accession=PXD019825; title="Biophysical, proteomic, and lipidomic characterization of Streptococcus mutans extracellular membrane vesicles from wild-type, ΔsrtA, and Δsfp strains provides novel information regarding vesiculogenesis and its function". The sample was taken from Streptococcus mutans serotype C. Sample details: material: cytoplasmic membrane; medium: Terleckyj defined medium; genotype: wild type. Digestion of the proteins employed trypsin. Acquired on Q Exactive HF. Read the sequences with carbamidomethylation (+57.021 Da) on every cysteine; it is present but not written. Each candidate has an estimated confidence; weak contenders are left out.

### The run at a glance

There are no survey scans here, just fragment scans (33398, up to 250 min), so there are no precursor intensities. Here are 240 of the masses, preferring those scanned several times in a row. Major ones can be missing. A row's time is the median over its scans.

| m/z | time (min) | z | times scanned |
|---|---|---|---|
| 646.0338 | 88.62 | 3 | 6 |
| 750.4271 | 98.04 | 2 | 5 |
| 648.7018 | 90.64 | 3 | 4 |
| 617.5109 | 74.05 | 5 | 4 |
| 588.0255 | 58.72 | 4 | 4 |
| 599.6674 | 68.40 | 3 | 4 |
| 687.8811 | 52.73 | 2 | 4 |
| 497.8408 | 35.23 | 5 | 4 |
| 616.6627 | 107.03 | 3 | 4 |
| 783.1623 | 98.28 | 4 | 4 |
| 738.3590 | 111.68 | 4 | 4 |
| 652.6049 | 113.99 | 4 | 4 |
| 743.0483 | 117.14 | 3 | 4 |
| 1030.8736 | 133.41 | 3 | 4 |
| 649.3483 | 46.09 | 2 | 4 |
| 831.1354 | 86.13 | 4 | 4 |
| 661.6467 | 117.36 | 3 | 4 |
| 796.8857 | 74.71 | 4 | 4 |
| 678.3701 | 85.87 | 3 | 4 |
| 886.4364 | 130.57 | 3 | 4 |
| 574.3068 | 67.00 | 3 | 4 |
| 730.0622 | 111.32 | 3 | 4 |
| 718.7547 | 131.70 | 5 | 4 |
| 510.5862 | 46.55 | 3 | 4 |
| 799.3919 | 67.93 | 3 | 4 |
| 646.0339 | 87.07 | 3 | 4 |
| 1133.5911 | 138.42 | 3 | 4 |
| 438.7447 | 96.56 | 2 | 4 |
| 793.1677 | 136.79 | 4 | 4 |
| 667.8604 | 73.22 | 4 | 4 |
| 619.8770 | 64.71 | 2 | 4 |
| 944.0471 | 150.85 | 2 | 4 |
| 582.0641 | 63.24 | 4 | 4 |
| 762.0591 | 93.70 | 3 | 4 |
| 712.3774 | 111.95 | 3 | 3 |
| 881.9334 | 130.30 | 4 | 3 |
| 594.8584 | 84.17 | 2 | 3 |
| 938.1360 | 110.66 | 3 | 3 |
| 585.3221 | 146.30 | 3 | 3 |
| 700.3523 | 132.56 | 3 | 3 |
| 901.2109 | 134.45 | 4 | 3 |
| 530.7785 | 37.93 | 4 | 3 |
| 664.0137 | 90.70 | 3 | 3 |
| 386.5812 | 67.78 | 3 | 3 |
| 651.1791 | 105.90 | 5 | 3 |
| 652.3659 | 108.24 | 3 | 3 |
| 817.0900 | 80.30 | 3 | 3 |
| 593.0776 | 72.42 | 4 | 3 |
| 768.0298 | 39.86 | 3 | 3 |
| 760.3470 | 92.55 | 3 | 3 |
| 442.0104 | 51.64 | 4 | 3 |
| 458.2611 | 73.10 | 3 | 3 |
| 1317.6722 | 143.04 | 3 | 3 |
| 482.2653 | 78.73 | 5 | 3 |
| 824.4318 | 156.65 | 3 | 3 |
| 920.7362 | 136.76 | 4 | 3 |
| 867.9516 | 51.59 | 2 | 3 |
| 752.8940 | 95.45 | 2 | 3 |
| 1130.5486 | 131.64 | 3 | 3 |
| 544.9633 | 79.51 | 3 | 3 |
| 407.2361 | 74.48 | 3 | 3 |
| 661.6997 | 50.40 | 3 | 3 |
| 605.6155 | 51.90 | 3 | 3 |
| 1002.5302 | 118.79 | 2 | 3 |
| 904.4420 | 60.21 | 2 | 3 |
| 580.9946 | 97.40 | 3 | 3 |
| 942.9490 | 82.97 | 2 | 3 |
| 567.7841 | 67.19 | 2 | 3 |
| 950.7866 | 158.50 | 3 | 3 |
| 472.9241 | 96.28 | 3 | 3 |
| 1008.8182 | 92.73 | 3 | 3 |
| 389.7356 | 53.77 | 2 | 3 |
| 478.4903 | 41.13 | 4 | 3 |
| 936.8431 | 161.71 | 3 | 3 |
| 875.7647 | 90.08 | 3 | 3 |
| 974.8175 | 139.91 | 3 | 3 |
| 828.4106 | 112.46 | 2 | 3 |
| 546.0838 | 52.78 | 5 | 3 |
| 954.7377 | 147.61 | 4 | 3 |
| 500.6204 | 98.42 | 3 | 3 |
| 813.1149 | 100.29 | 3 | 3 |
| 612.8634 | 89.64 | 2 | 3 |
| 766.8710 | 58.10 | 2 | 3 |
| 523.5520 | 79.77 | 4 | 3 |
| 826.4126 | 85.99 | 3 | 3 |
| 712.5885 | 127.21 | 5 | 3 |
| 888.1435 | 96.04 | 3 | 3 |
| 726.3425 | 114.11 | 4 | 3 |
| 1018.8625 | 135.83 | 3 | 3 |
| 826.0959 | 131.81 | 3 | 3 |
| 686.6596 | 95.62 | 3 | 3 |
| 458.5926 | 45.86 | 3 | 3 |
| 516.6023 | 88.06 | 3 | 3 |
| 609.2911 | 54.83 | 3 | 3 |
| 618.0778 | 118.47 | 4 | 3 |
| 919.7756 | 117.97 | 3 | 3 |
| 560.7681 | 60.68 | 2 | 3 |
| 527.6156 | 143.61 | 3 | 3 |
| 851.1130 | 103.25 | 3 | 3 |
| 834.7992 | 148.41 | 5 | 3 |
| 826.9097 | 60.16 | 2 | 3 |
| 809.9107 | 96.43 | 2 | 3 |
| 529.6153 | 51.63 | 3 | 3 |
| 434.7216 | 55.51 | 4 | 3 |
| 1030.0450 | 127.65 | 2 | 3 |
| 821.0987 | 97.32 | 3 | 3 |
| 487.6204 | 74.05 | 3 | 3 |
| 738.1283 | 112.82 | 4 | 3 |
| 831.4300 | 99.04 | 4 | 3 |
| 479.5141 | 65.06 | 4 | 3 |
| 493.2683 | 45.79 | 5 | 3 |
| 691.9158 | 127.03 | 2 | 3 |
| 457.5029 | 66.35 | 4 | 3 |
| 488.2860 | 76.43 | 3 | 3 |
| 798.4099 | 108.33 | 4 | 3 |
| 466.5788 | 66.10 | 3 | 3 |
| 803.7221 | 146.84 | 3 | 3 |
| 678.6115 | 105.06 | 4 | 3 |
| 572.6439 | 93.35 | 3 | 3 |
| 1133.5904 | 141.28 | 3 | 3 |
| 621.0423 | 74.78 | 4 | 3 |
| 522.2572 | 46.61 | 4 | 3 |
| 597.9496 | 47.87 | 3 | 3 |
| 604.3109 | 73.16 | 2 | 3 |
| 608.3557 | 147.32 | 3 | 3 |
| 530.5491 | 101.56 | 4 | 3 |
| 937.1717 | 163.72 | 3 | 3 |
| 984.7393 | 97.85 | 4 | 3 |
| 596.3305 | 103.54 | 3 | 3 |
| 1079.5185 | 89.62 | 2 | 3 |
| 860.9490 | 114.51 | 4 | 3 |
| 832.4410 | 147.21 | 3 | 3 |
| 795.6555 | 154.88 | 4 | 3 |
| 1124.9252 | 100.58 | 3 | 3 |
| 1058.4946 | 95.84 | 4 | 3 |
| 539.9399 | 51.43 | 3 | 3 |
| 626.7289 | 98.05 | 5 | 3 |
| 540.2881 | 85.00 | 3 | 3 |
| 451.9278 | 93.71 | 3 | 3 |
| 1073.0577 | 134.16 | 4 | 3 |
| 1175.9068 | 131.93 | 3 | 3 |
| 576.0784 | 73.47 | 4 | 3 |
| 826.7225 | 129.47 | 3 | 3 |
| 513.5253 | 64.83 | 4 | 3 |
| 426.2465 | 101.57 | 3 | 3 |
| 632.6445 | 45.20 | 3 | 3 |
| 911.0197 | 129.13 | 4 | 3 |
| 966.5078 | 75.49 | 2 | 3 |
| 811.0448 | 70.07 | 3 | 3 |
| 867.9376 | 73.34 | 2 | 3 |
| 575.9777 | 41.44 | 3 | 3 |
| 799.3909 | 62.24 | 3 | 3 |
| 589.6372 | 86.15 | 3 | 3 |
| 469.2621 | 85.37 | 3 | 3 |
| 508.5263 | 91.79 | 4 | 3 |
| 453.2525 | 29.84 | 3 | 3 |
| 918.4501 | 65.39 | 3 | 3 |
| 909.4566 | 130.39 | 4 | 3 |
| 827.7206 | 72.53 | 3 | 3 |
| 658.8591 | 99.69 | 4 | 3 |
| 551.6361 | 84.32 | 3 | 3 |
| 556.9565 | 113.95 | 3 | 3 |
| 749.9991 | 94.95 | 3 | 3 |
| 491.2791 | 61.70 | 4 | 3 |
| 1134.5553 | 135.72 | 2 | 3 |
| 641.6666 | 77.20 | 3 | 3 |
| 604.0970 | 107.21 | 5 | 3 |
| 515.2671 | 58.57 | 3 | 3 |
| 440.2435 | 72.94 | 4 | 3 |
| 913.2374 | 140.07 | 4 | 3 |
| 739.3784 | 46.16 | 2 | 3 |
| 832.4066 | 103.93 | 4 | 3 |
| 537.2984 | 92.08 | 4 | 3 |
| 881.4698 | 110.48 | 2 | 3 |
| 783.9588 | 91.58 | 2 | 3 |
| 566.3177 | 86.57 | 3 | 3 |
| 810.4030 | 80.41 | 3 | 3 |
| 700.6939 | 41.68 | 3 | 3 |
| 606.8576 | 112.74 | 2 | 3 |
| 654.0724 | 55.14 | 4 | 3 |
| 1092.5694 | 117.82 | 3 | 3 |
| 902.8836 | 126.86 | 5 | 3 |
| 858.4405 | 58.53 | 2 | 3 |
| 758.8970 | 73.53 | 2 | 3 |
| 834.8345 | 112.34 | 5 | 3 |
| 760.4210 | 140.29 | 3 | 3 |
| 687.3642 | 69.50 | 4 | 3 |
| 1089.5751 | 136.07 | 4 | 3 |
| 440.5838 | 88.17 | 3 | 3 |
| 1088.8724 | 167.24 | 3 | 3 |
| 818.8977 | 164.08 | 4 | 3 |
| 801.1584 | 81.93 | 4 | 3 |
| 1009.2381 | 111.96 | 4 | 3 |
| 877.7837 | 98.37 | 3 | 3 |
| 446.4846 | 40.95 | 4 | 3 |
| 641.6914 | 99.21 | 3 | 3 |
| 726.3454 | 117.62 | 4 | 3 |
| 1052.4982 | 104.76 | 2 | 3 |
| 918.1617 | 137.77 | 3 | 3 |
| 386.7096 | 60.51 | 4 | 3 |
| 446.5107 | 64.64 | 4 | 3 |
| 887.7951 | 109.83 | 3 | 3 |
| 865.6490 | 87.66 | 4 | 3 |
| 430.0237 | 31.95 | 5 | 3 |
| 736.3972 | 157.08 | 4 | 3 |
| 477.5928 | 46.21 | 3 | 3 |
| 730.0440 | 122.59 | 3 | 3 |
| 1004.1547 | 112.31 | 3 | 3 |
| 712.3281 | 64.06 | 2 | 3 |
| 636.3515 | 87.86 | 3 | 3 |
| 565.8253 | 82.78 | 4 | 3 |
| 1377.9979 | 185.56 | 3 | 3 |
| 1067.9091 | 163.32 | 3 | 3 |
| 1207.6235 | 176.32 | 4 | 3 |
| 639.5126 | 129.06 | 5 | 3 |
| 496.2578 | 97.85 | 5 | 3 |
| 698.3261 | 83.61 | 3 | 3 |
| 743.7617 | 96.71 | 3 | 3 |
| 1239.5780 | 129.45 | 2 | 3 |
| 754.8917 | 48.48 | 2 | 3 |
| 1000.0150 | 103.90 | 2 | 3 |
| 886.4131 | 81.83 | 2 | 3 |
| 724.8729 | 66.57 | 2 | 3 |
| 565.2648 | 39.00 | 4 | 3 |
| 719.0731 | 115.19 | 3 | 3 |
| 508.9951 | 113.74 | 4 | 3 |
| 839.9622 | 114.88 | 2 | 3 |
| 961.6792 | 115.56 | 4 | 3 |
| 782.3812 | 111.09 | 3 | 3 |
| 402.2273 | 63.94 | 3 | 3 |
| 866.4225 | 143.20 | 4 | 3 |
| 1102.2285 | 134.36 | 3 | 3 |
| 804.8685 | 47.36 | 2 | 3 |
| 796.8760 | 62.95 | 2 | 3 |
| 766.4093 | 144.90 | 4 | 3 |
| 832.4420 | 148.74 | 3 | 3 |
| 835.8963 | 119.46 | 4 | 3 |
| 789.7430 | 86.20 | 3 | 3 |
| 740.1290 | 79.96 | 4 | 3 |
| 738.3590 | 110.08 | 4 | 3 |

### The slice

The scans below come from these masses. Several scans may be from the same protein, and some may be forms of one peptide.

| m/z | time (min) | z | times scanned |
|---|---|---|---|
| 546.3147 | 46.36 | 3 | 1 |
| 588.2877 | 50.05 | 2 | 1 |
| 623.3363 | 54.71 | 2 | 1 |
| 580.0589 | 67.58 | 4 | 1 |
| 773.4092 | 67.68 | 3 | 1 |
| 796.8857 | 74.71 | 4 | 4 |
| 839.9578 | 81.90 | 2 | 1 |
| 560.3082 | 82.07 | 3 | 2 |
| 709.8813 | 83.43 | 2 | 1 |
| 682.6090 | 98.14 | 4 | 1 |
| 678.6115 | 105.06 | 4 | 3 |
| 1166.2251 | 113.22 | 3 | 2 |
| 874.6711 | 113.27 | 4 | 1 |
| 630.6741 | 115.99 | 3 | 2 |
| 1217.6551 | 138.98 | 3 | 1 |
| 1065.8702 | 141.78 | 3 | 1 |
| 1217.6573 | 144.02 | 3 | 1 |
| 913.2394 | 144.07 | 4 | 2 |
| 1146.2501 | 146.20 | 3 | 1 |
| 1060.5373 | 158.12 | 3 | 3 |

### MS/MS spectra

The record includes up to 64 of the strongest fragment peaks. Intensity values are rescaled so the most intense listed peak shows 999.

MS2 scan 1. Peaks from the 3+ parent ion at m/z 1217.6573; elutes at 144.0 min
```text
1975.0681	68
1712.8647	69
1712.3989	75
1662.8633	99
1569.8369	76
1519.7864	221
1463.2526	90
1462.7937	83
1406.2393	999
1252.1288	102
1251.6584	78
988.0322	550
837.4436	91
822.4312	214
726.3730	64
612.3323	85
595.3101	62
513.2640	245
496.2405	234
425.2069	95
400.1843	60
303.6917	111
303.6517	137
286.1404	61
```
Best match: QVVDAVNIPVIGAGGVADGRGAAAVFMLGAEAIQVGTR picked at isotope +1 (55%)
From: Probable nitronate monooxygenase (fabK, A0AAX1K2D7), if the peptide is right
Interpreted peaks: internal VDA 286.1404; b4-17 425.2069; b5-17 496.2405; b5 513.2640; b6-17 595.3101; b6 612.3323; b7 726.3730; b8-17 822.4312; y20^2+ 988.0322; y27^2+ 1251.6584; y30^2+ 1406.2393; y31^2+ 1462.7937; y32^2+ 1519.7864; y20 1975.0681

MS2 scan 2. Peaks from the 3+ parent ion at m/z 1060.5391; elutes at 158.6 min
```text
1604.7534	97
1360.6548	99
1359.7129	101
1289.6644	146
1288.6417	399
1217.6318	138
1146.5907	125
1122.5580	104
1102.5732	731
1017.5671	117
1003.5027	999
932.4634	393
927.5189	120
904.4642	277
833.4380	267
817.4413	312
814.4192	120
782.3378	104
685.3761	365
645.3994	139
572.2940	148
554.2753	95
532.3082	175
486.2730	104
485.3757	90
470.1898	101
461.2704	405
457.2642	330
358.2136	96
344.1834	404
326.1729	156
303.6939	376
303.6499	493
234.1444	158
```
Best match: ITELLDIEYPIFQGGMAWVADGDLAGAVSK (98%)
From: Probable nitronate monooxygenase (fabK, A0AAX1K2D7)
Interpreted peaks: y2 234.1444; b3-18 326.1729; b3 344.1834; internal PIF 358.2136; b4 457.2642; y5 461.2704; internal PIFQ 486.2730; y6 532.3082; y7 645.3994; b6 685.3761; y9 817.4413; y10 932.4634; y11 1003.5027; y12 1102.5732; y13 1288.6417; y17 1604.7534

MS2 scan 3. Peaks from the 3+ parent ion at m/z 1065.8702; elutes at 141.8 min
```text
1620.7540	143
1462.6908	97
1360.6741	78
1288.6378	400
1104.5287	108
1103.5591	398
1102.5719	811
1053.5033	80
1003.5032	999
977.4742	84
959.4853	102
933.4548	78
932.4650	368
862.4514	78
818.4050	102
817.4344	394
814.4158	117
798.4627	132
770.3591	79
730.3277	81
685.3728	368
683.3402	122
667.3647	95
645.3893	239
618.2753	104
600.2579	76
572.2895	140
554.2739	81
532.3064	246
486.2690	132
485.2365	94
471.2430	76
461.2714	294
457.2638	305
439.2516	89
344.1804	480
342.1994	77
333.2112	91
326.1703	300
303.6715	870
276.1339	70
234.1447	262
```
Against scan 2, this peptide measures about 15.99 Da heavier. Shared peaks include that scan's y5, y6, y7, y9, y10, y11, y12 and y13. Moved by the same mass: that scan's y17 to 1620.7540.
Best match: ITELLDIEYPIFQGGM[Oxidation]AWVADGDLAGAVSK (98%)
From: Probable nitronate monooxygenase (fabK, A0AAX1K2D7)
Interpreted peaks: y2 234.1447; internal FQ 276.1339; b3-18 326.1703; y3 333.2112; internal LLD 342.1994; b3 344.1804; b4-18 439.2516; b4 457.2638; y5 461.2714; internal ELLD 471.2430; internal PIFQ 486.2690; y6 532.3064; y7 645.3893; b6-18 667.3647; b6 685.3728; b7 798.4627; y9 817.4344; y10 932.4650; y11 1003.5032; y21^2+ 1053.5033; y12 1102.5719; y13 1288.6378; y17 1620.7540

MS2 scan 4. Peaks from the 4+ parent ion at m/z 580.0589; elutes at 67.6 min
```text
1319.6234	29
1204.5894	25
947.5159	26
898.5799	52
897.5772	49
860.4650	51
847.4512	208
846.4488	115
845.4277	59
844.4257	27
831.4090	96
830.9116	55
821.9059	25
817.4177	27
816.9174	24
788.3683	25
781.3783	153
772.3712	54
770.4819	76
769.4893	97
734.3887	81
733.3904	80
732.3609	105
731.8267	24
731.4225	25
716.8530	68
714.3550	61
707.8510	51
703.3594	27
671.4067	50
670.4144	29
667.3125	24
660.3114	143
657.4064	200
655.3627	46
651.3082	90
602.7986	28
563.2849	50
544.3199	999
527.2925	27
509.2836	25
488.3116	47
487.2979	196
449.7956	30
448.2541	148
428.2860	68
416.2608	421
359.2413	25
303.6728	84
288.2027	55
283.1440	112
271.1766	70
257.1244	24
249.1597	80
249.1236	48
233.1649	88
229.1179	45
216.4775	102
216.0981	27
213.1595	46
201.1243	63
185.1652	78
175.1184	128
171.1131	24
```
Best match: EFLRGEKSQEDIEVLGAGALR (99%)
From: Probable nitronate monooxygenase (fabK, A0AAX1K2D7)
Interpreted peaks: internal LG 171.1131; y1 175.1184; internal VL-28 185.1652; internal DI-28 201.1243; internal VL 213.1595; internal SQ 216.0981; internal DI 229.1179; a2 249.1236; internal GAGA 257.1244; y2-17 271.1766; y2 288.2027; y3 359.2413; y4 416.2608; y5 487.2979; y6-17 527.2925; y6 544.3199; b10^2+ 602.7986; b11-18^2+ 651.3082; y7 657.4064; b11^2+ 660.3114; b12-18^2+ 707.8510; b6-18 714.3550; b12^2+ 716.8530; b6 732.3609; b13-18^2+ 772.3712; b13^2+ 781.3783; b14-18^2+ 821.9059; b14^2+ 830.9116; b14^2+ M+1 831.4090; b7 860.4650; b10 1204.5894; b11 1319.6234

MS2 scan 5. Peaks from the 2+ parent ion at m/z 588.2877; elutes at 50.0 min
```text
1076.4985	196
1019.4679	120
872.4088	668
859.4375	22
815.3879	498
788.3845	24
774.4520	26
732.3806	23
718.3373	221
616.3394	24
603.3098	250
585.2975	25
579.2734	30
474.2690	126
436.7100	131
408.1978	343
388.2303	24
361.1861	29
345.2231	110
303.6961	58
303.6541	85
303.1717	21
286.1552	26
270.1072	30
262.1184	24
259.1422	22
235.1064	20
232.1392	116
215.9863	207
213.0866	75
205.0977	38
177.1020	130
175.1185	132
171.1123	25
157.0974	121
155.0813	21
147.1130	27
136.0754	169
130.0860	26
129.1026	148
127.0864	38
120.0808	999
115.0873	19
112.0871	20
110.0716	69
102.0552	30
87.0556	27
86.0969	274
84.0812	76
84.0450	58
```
Best match: VGFGPDEEIGR (99%)
From: Peptidase T (pepT, Q8CWX9)
Interpreted peaks: imm E-18 84.0450; imm L/I 86.0969; imm E 102.0552; imm R-17 112.0871; imm F 120.0808; internal GP-28 127.0864; a2 129.1026; internal GP 155.0813; b2 157.0974; internal IG 171.1123; y1 175.1185; internal GF-28 177.1020; internal GF 205.0977; internal PD 213.0866; y2 232.1392; internal GFG 262.1184; internal GPD 270.1072; b3-18 286.1552; y3 345.2231; b4 361.1861; y7^2+ 408.1978; y8^2+ 436.7100; y4 474.2690; precursor-18^2+ 579.2734; y5-18 585.2975; y5 603.3098; y6 718.3373; y7 815.3879; y8 872.4088; y9 1019.4679; y10 1076.4985

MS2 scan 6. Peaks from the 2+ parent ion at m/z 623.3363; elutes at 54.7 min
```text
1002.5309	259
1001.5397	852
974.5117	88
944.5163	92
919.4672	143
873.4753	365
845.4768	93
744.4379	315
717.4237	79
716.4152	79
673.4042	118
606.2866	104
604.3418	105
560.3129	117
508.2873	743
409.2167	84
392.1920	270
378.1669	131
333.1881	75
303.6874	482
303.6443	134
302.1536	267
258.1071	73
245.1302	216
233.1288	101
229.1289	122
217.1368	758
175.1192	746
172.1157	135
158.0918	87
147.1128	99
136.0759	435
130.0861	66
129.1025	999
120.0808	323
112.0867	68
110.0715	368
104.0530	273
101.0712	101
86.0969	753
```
Best match: MLGAEAIQVGTR (99%)
From: Probable nitronate monooxygenase (fabK, A0AAX1K2D7)
Interpreted peaks: imm L/I 86.0969; imm Q 101.0712; imm M 104.0530; imm R-17 112.0867; y1-17 158.0918; y1 175.1192; a2 217.1368; b2 245.1302; internal GAE 258.1071; b3 302.1536; y3 333.1881; y5 560.3129; y6 673.4042; y7 744.4379; y8 873.4753; y9 944.5163; y10 1001.5397

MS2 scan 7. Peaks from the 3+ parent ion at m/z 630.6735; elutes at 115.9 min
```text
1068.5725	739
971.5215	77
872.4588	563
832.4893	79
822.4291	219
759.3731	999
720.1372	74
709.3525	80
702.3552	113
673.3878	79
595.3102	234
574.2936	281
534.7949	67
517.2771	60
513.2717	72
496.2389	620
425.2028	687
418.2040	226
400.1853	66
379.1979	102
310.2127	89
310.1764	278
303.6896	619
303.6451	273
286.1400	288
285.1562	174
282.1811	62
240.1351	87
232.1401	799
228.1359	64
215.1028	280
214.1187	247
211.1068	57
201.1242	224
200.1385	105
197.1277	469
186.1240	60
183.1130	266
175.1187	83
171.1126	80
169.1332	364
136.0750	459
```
Best match: [Gln->pyro-Glu]-QVVDAVNIPVIGAGGVADGR (99%)
From: Probable nitronate monooxygenase (fabK, A0AAX1K2D7)
Interpreted peaks: internal PV-28 169.1332; internal AV 171.1126; y1 175.1187; a2 183.1130; internal VN-28 186.1240; internal PV 197.1277; internal NI-28 200.1385; b2 211.1068; internal VN 214.1187; internal VD 215.1028; internal NI 228.1359; y2 232.1401; a3 282.1811; internal AVN 285.1562; internal VDA 286.1400; b3 310.1764; internal IPV 310.2127; internal DAVN 400.1853; y4 418.2040; b4 425.2028; b5 496.2389; y5 517.2771; y12^2+ 534.7949; y6 574.2936; b6 595.3102; y8 702.3552; b7 709.3525; y9 759.3731; b8 822.4291; y10 872.4588; y11 971.5215; y12 1068.5725

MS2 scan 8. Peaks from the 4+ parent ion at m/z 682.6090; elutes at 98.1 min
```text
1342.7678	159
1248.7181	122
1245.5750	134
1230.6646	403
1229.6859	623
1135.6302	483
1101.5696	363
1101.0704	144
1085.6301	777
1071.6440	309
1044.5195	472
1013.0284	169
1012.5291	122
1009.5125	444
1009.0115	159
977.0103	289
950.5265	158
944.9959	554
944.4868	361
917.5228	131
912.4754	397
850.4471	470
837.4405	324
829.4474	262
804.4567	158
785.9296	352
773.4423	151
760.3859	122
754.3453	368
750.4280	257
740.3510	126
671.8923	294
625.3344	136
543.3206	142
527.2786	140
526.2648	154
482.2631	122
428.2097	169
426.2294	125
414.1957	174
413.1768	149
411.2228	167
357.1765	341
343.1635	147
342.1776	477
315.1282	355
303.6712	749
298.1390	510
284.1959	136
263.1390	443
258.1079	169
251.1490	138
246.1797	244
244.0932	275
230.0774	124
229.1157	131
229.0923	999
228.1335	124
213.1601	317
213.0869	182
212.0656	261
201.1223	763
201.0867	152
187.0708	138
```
Best match: LGADAVIAEGMEAGGHIGKLTTM[Oxidation]TLVR (99%)
From: Probable nitronate monooxygenase (fabK, A0AAX1K2D7)
Interpreted peaks: internal GAD 244.0932; internal ADA 258.1079; internal AVI 284.1959; internal GADA 315.1282; b4 357.1765; b5 428.2097; b6 527.2786; b16^2+ 740.3510; y14^2+ 750.4280; y7-64 773.4423; y15^2+ 785.9296; y7 837.4405; y16^2+ 850.4471; y18^2+ 944.4868; y18^2+ M+1 944.9959; y8 950.5265; y19-64^2+ 977.0103; y19^2+ 1009.0115; y20-64^2+ 1012.5291; y20-64^2+ M+1 1013.0284; y20^2+ 1044.5195; y10-64 1071.6440; y21^2+ 1101.0704; y21^2+ M+1 1101.5696; y10 1135.6302; y11 1248.7181

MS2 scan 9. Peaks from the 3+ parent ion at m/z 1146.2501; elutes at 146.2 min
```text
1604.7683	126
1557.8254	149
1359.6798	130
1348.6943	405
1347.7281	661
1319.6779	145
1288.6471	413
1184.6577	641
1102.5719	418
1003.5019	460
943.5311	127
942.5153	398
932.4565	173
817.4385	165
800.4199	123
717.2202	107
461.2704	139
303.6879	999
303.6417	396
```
Compared with scan 2, this peptide measures about 257.13 Da heavier. Recurring here: scan 2's y5, y9, y10, y11, y12, y13 and y17. Moved by the same mass: that scan's b6 to 942.5153 (b8 here).
Best match: TRITELLDIEYPIFQGGMAWVADGDLAGAVSK (90%)
From: Probable nitronate monooxygenase (fabK, A0AAX1K2D7)
Interpreted peaks: y5 461.2704; y9-17 800.4199; y9 817.4385; y10 932.4565; b8 942.5153; y11 1003.5019; y12 1102.5719; b10 1184.6577; y13 1288.6471; b11 1347.7281; y14 1359.6798; b13 1557.8254; y17 1604.7683

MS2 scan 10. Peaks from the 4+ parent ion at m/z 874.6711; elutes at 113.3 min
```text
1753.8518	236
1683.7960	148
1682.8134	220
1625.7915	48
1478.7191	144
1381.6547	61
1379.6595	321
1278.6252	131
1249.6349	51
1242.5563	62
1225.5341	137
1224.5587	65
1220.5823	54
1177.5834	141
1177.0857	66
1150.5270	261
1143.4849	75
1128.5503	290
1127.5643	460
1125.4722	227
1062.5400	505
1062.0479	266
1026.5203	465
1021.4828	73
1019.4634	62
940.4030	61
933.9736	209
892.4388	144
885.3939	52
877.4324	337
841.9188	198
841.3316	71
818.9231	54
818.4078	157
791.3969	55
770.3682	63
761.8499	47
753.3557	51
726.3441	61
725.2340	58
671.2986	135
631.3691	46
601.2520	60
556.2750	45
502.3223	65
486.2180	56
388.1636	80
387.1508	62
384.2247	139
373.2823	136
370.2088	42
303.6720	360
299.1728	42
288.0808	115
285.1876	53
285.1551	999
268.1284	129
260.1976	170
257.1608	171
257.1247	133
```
Best match: NAVVDGDVDNGSVMAGQIAGFVTKEETCEEILK (99%)
From: Probable nitronate monooxygenase (fabK, A0AAX1K2D7)
Interpreted peaks: internal AGQ 257.1247; a3 257.1608; y2 260.1976; b3-17 268.1284; b3 285.1551; internal DGD 288.0808; internal GQI 299.1728; internal AGQI 370.2088; y3 373.2823; b4 384.2247; internal VDGD 387.1508; internal MAGQ 388.1636; y4 502.3223; b6 556.2750; y5 631.3691; b7 671.2986; b8-17 753.3557; b8 770.3682; y6 791.3969; y14^2+ 841.9188; y15^2+ 877.4324; b9 885.3939; y7 892.4388; y16^2+ 933.9736; y8 1021.4828; y18^2+ 1026.5203; y19^2+ 1062.0479; y19^2+ M+1 1062.5400; b12-18 1125.4722; y20^2+ 1127.5643; b12 1143.4849; y9 1150.5270; y21^2+ 1177.0857; y21^2+ M+1 1177.5834; b13-18 1224.5587; b13-17 1225.5341; b13 1242.5563; y10 1278.6252; y11 1379.6595; y12 1478.7191; y13 1625.7915; y14 1682.8134; y15 1753.8518

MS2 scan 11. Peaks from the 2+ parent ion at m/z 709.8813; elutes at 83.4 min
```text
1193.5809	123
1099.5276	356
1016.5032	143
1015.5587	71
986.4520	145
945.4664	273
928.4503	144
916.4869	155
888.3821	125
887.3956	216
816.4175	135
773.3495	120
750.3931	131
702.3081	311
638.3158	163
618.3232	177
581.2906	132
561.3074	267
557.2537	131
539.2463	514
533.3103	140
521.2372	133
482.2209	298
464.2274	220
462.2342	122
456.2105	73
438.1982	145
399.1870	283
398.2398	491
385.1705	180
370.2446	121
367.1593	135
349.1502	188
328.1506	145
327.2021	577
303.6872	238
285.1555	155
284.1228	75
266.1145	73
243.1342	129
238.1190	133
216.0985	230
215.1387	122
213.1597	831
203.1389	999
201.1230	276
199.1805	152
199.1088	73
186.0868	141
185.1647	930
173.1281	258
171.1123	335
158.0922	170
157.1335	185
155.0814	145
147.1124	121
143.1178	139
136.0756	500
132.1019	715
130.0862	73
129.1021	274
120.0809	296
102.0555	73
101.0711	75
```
Best match: unassigned

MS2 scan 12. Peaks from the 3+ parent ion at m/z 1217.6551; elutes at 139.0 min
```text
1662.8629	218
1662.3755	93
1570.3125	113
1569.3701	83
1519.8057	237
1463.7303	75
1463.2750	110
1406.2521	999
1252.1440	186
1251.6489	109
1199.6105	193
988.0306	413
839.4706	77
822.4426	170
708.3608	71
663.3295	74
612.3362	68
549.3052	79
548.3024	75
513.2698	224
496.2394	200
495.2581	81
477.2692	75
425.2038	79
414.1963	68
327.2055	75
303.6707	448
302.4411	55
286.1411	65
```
Best match: QVVDAVNIPVIGAGGVADGRGAAAVFMLGAEAIQVGTR picked at isotope +1 (60%)
From: Probable nitronate monooxygenase (fabK, A0AAX1K2D7), if the peptide is right
Interpreted peaks: internal VDA 286.1411; b3 327.2055; b4-17 425.2038; b5-18 495.2581; b5-17 496.2394; b5 513.2698; y11-17^2+ 549.3052; b6 612.3362; b7-18 708.3608; b8-17 822.4426; b8 839.4706; y20^2+ 988.0306; y27^2+ 1251.6489; y27^2+ M+1 1252.1440; y30^2+ 1406.2521; y32^2+ 1519.8057; y33^2+ 1569.3701; y35^2+ 1662.3755; y35^2+ M+1 1662.8629

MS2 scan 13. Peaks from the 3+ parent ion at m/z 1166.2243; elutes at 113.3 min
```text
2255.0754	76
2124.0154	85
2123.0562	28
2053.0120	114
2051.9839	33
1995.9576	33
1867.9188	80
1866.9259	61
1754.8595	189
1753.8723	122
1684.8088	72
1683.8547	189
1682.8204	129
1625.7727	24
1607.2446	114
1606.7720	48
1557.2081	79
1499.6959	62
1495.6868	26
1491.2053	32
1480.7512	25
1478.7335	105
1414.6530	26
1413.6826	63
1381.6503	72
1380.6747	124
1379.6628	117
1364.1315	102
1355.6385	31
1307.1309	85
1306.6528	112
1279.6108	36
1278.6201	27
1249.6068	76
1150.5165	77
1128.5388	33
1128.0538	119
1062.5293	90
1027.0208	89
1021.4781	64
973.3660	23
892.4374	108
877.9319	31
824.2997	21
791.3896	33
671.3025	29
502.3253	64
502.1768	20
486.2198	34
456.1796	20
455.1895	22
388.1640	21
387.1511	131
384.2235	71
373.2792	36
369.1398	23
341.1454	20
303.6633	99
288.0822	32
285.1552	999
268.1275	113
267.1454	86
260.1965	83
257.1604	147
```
Compared with scan 10, this peptide measures about 1.00 Da heavier. The peaks in common include that scan's y7, y8, y9, y10, y11, y12, y14 and y15. Moved by the same mass, divided by the ion's charge: scan 10's y18^2+ to 1027.0208, y19^2+ to 1062.5293, y20^2+ to 1128.0538.
Best match: NAVVDGDVDNGSVMAGQ[Deamidated]IAGFVTKEETCEEILK (80%)
From: Probable nitronate monooxygenase (fabK, A0AAX1K2D7), if the peptide is right
Interpreted peaks: a3 257.1604; y2 260.1965; b3-18 267.1454; b3-17 268.1275; b3 285.1552; internal DGD 288.0822; y3 373.2792; b4 384.2235; internal VDGD 387.1511; y4 502.3253; b7 671.3025; y6 791.3896; y7 892.4374; y8 1021.4781; y18^2+ 1027.0208; y19^2+ 1062.5293; y20^2+ 1128.0538; y9 1150.5165; y23^2+ 1249.6068; y10 1278.6201; y24^2+ 1306.6528; y25-17^2+ 1355.6385; y25^2+ 1364.1315; y11 1379.6628; y11 M+1 1380.6747; y26^2+ 1413.6826; y12 1478.7335; y28-17^2+ 1491.2053; y28^2+ 1499.6959; y29^2+ 1557.2081; y30^2+ 1606.7720; y14 1682.8204; y15 1753.8723; y16 1866.9259; y16 M+1 1867.9188; y17 1995.9576; y18 2053.0120; y19 2124.0154; y20 2255.0754

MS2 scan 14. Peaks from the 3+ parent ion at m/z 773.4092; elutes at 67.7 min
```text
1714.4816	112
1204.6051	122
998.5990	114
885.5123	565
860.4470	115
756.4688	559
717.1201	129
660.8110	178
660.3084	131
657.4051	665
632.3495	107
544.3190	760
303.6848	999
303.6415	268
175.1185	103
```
Best match: EFLRGEKSQEDIEVLGAGALR picked at isotope +1 (90%)
From: Probable nitronate monooxygenase (fabK, A0AAX1K2D7)
Interpreted peaks: y1 175.1185; y6 544.3190; y7 657.4051; b11^2+ 660.3084; b11^2+ M+1 660.8110; y8 756.4688; b7 860.4470; y9 885.5123; y10 998.5990; b10 1204.6051

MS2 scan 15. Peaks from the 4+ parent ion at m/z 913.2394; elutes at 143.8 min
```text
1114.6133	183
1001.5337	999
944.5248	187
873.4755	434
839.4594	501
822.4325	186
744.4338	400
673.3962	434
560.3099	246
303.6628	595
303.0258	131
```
Against scan 6, this peptide measures about 2404.27 Da heavier. The peaks in common include that scan's y5, y6, y7, y8 and y10.
Best match: QVVDAVNIPVIGAGGVADGRGAAAVFMLGAEAIQVGTR (60%)
From: Probable nitronate monooxygenase (fabK, A0AAX1K2D7), if the peptide is right
Interpreted peaks: y5 560.3099; y6 673.3962; y7 744.4338; b8-17 822.4325; b8 839.4594; y8 873.4755; y10 1001.5337; y11 1114.6133

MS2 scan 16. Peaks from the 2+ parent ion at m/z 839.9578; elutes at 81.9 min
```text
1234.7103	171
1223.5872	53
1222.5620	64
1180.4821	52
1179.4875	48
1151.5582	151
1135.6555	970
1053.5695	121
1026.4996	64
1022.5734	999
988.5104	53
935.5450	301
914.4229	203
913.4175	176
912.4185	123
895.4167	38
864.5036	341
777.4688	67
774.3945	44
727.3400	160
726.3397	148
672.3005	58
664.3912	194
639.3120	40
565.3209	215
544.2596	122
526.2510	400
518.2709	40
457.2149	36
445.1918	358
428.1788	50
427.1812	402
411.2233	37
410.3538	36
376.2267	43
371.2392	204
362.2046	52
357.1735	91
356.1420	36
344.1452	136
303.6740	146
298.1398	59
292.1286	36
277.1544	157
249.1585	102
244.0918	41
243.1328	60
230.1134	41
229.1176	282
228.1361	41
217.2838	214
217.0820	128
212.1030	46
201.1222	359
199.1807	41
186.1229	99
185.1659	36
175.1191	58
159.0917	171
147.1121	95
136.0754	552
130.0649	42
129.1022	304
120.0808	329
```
Best match: DIDTVISASIVGHPVR (99%)
From: Probable nitronate monooxygenase (fabK, A0AAX1K2D7)
Interpreted peaks: y1 175.1191; a2 201.1222; internal DT 217.0820; b2 229.1176; b3 344.1452; y3 371.2392; b4-18 427.1812; b4 445.1918; b5-18 526.2510; b5 544.2596; y5 565.3209; y6 664.3912; y7 777.4688; y8 864.5036; y9 935.5450; y10 1022.5734; y11 1135.6555
Likely also present: KDPDSQYQTDYFIWSNYNTK [z=3] - y1 147.1121; y3 362.2046; y5 639.3120; y6 726.3397; y7 912.4185

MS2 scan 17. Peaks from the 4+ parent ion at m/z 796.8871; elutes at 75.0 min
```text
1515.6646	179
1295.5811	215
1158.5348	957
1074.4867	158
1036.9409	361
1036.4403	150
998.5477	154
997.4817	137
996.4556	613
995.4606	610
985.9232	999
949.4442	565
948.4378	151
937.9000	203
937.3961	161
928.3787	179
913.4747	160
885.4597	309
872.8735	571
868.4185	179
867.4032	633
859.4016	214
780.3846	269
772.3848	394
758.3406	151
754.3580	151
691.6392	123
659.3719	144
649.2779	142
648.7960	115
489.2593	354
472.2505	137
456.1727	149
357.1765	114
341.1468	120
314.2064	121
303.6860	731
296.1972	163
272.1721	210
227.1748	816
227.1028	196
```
Best match: no confident match

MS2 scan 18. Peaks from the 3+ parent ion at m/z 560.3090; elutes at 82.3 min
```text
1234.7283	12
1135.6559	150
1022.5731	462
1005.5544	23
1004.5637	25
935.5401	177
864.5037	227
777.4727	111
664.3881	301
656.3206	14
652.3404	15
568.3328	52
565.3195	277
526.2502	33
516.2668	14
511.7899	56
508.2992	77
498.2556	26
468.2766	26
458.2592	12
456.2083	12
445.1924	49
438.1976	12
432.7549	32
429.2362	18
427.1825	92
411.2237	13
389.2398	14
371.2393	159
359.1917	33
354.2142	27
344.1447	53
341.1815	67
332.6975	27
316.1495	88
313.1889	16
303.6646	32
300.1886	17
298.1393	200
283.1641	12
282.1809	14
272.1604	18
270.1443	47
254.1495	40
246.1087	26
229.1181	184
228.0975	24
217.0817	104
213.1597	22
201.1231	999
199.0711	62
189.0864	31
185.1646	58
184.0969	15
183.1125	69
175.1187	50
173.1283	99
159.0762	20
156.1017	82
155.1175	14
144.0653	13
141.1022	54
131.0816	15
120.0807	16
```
Same neutral mass as scan 16, at another charge and at about the same time. Shared peaks include that scan's y3, y5, y6, y7, y8, y9, y10 and y11.
Best match: DIDTVISASIVGHPVR (99%)
From: Probable nitronate monooxygenase (fabK, A0AAX1K2D7)
Interpreted peaks: internal SA-28 131.0816; internal SA 159.0762; y1 175.1187; internal VI-28 185.1646; internal DT-28 189.0864; internal DT-18 199.0711; a2 201.1231; internal VI 213.1597; internal DT 217.0817; internal SAS-18 228.0975; b2 229.1181; internal SAS 246.1087; internal ISA-18 254.1495; internal ISA 272.1604; y5^2+ 283.1641; a3 316.1495; y6^2+ 332.6975; b3 344.1447; y3-17 354.2142; internal ISAS 359.1917; y3 371.2393; y7^2+ 389.2398; b4-18 427.1825; internal IDTV 429.2362; y8^2+ 432.7549; b4 445.1924; y9^2+ 468.2766; y4 508.2992; y10^2+ 511.7899; b5-18 526.2502; y5 565.3195; y11^2+ 568.3328; y6 664.3881; y7 777.4727; y8 864.5037; y9 935.5401; y10-18 1004.5637; y10-17 1005.5544; y10 1022.5731; y11 1135.6559; y12 1234.7283

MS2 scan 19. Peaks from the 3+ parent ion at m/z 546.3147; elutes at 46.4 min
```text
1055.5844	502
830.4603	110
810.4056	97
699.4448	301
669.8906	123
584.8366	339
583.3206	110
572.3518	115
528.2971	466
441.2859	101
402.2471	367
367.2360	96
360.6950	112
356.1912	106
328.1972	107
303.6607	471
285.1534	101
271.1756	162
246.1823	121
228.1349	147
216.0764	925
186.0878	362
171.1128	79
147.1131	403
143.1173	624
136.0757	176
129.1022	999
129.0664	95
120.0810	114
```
Best match: AGGLGIIGGGNAPKEVVK (90%)
From: Probable nitronate monooxygenase (fabK, A0AAX1K2D7)
Interpreted peaks: b2 129.0664; y1-18 129.1022; y1 147.1131; b3 186.0878; internal GGL 228.1349; y2 246.1823; a5 328.1972; b5 356.1912; y11^2+ 528.2971; y12^2+ 584.8366; y14^2+ 669.8906; y6 699.4448; y11 1055.5844

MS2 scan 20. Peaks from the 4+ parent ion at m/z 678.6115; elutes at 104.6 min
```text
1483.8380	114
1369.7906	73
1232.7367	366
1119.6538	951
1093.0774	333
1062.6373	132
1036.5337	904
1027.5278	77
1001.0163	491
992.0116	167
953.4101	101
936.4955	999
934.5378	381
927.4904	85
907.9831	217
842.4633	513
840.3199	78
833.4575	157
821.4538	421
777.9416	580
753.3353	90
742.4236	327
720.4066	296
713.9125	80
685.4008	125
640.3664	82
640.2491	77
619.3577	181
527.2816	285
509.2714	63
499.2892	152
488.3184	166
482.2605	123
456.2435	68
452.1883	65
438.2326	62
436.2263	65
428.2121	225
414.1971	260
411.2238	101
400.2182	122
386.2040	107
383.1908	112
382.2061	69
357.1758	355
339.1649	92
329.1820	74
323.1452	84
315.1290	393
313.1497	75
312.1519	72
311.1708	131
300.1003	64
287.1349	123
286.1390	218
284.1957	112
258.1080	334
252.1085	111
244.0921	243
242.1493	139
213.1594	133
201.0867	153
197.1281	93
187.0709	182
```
Relative to scan 8, this peptide measures about 15.99 Da lighter. Recurring here: scan 8's b4, b5 and b6. Shifted by that mass, divided by the ion's charge: scan 8's y7 to 821.4538, y8 to 934.5378, y10 to 1119.6538, y11 to 1232.7367, y14^2+ to 742.4236.
Best match: LGADAVIAEGMEAGGHIGKLTTMTLVR (99%)
From: Probable nitronate monooxygenase (fabK, A0AAX1K2D7)
Interpreted peaks: internal AD 187.0709; internal AE 201.0867; internal VI 213.1594; b3 242.1493; internal GAD 244.0921; internal GGH 252.1085; internal ADA 258.1080; internal AVI 284.1957; internal DAV 286.1390; internal GADA 315.1290; internal AGGH 323.1452; a4 329.1820; b4-18 339.1649; b4 357.1758; a5 400.2182; b5 428.2121; y4 488.3184; a6 499.2892; b6-18 509.2714; b6 527.2816; y5 619.3577; b7 640.3664; y12^2+ 685.4008; y13^2+ 713.9125; y6 720.4066; y14^2+ 742.4236; y15^2+ 777.9416; y7 821.4538; y16-18^2+ 833.4575; y16^2+ 842.4633; y17^2+ 907.9831; y18-18^2+ 927.4904; y8 934.5378; y18^2+ 936.4955; y19-18^2+ 992.0116; y19^2+ 1001.0163; y20-18^2+ 1027.5278; y20^2+ 1036.5337; y9 1062.6373; y21^2+ 1093.0774; y10 1119.6538; y11 1232.7367; y12 1369.7906; y14 1483.8380

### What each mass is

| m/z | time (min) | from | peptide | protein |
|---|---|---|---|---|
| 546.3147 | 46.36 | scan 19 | AGGLGIIGGGNAPKEVVK | fabK |
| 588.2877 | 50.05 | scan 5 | VGFGPDEEIGR | pepT |
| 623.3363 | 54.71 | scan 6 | MLGAEAIQVGTR | fabK |
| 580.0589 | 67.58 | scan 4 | EFLRGEKSQEDIEVLGAGALR | fabK |
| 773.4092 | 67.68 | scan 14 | EFLRGEKSQEDIEVLGAGALR picked at isotope +1 | fabK |
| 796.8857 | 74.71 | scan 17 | unknown | - |
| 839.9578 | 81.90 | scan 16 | DIDTVISASIVGHPVR | fabK |
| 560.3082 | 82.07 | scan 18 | DIDTVISASIVGHPVR | fabK |
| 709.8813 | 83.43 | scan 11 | unknown | - |
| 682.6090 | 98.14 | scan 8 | LGADAVIAEGMEAGGHIGKLTTM[Oxidation]TLVR | fabK |
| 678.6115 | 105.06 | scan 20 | LGADAVIAEGMEAGGHIGKLTTMTLVR | fabK |
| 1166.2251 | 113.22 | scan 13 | NAVVDGDVDNGSVMAGQ[Deamidated]IAGFVTKEETCEEILK (uncertain) | fabK, if the peptide is right |
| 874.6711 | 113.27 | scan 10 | NAVVDGDVDNGSVMAGQIAGFVTKEETCEEILK | fabK |
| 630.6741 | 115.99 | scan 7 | [Gln->pyro-Glu]-QVVDAVNIPVIGAGGVADGR | fabK |
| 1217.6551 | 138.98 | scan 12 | QVVDAVNIPVIGAGGVADGRGAAAVFMLGAEAIQVGTR picked at isotope +1 (uncertain) | fabK, if the peptide is right |
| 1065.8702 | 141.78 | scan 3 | ITELLDIEYPIFQGGM[Oxidation]AWVADGDLAGAVSK | fabK |
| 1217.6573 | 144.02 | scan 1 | QVVDAVNIPVIGAGGVADGRGAAAVFMLGAEAIQVGTR picked at isotope +1 (uncertain) | fabK, if the peptide is right |
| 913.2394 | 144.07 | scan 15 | QVVDAVNIPVIGAGGVADGRGAAAVFMLGAEAIQVGTR (uncertain) | fabK, if the peptide is right |
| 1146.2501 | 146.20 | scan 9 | TRITELLDIEYPIFQGGMAWVADGDLAGAVSK | fabK |
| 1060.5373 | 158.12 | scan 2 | ITELLDIEYPIFQGGMAWVADGDLAGAVSK | fabK |

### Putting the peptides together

- Scans 2, 3, 4, 6, 7, 8, 9, 10, 14, 16, 18, 19 and 20: 9 peptides of Probable nitronate monooxygenase (fabK, A0AAX1K2D7). These scans cover residues 3-52, 129-175, 182-193, 215-230 and 246-299 of its 321 residues. Scans 1, 12, 13 and 15 may belong here too.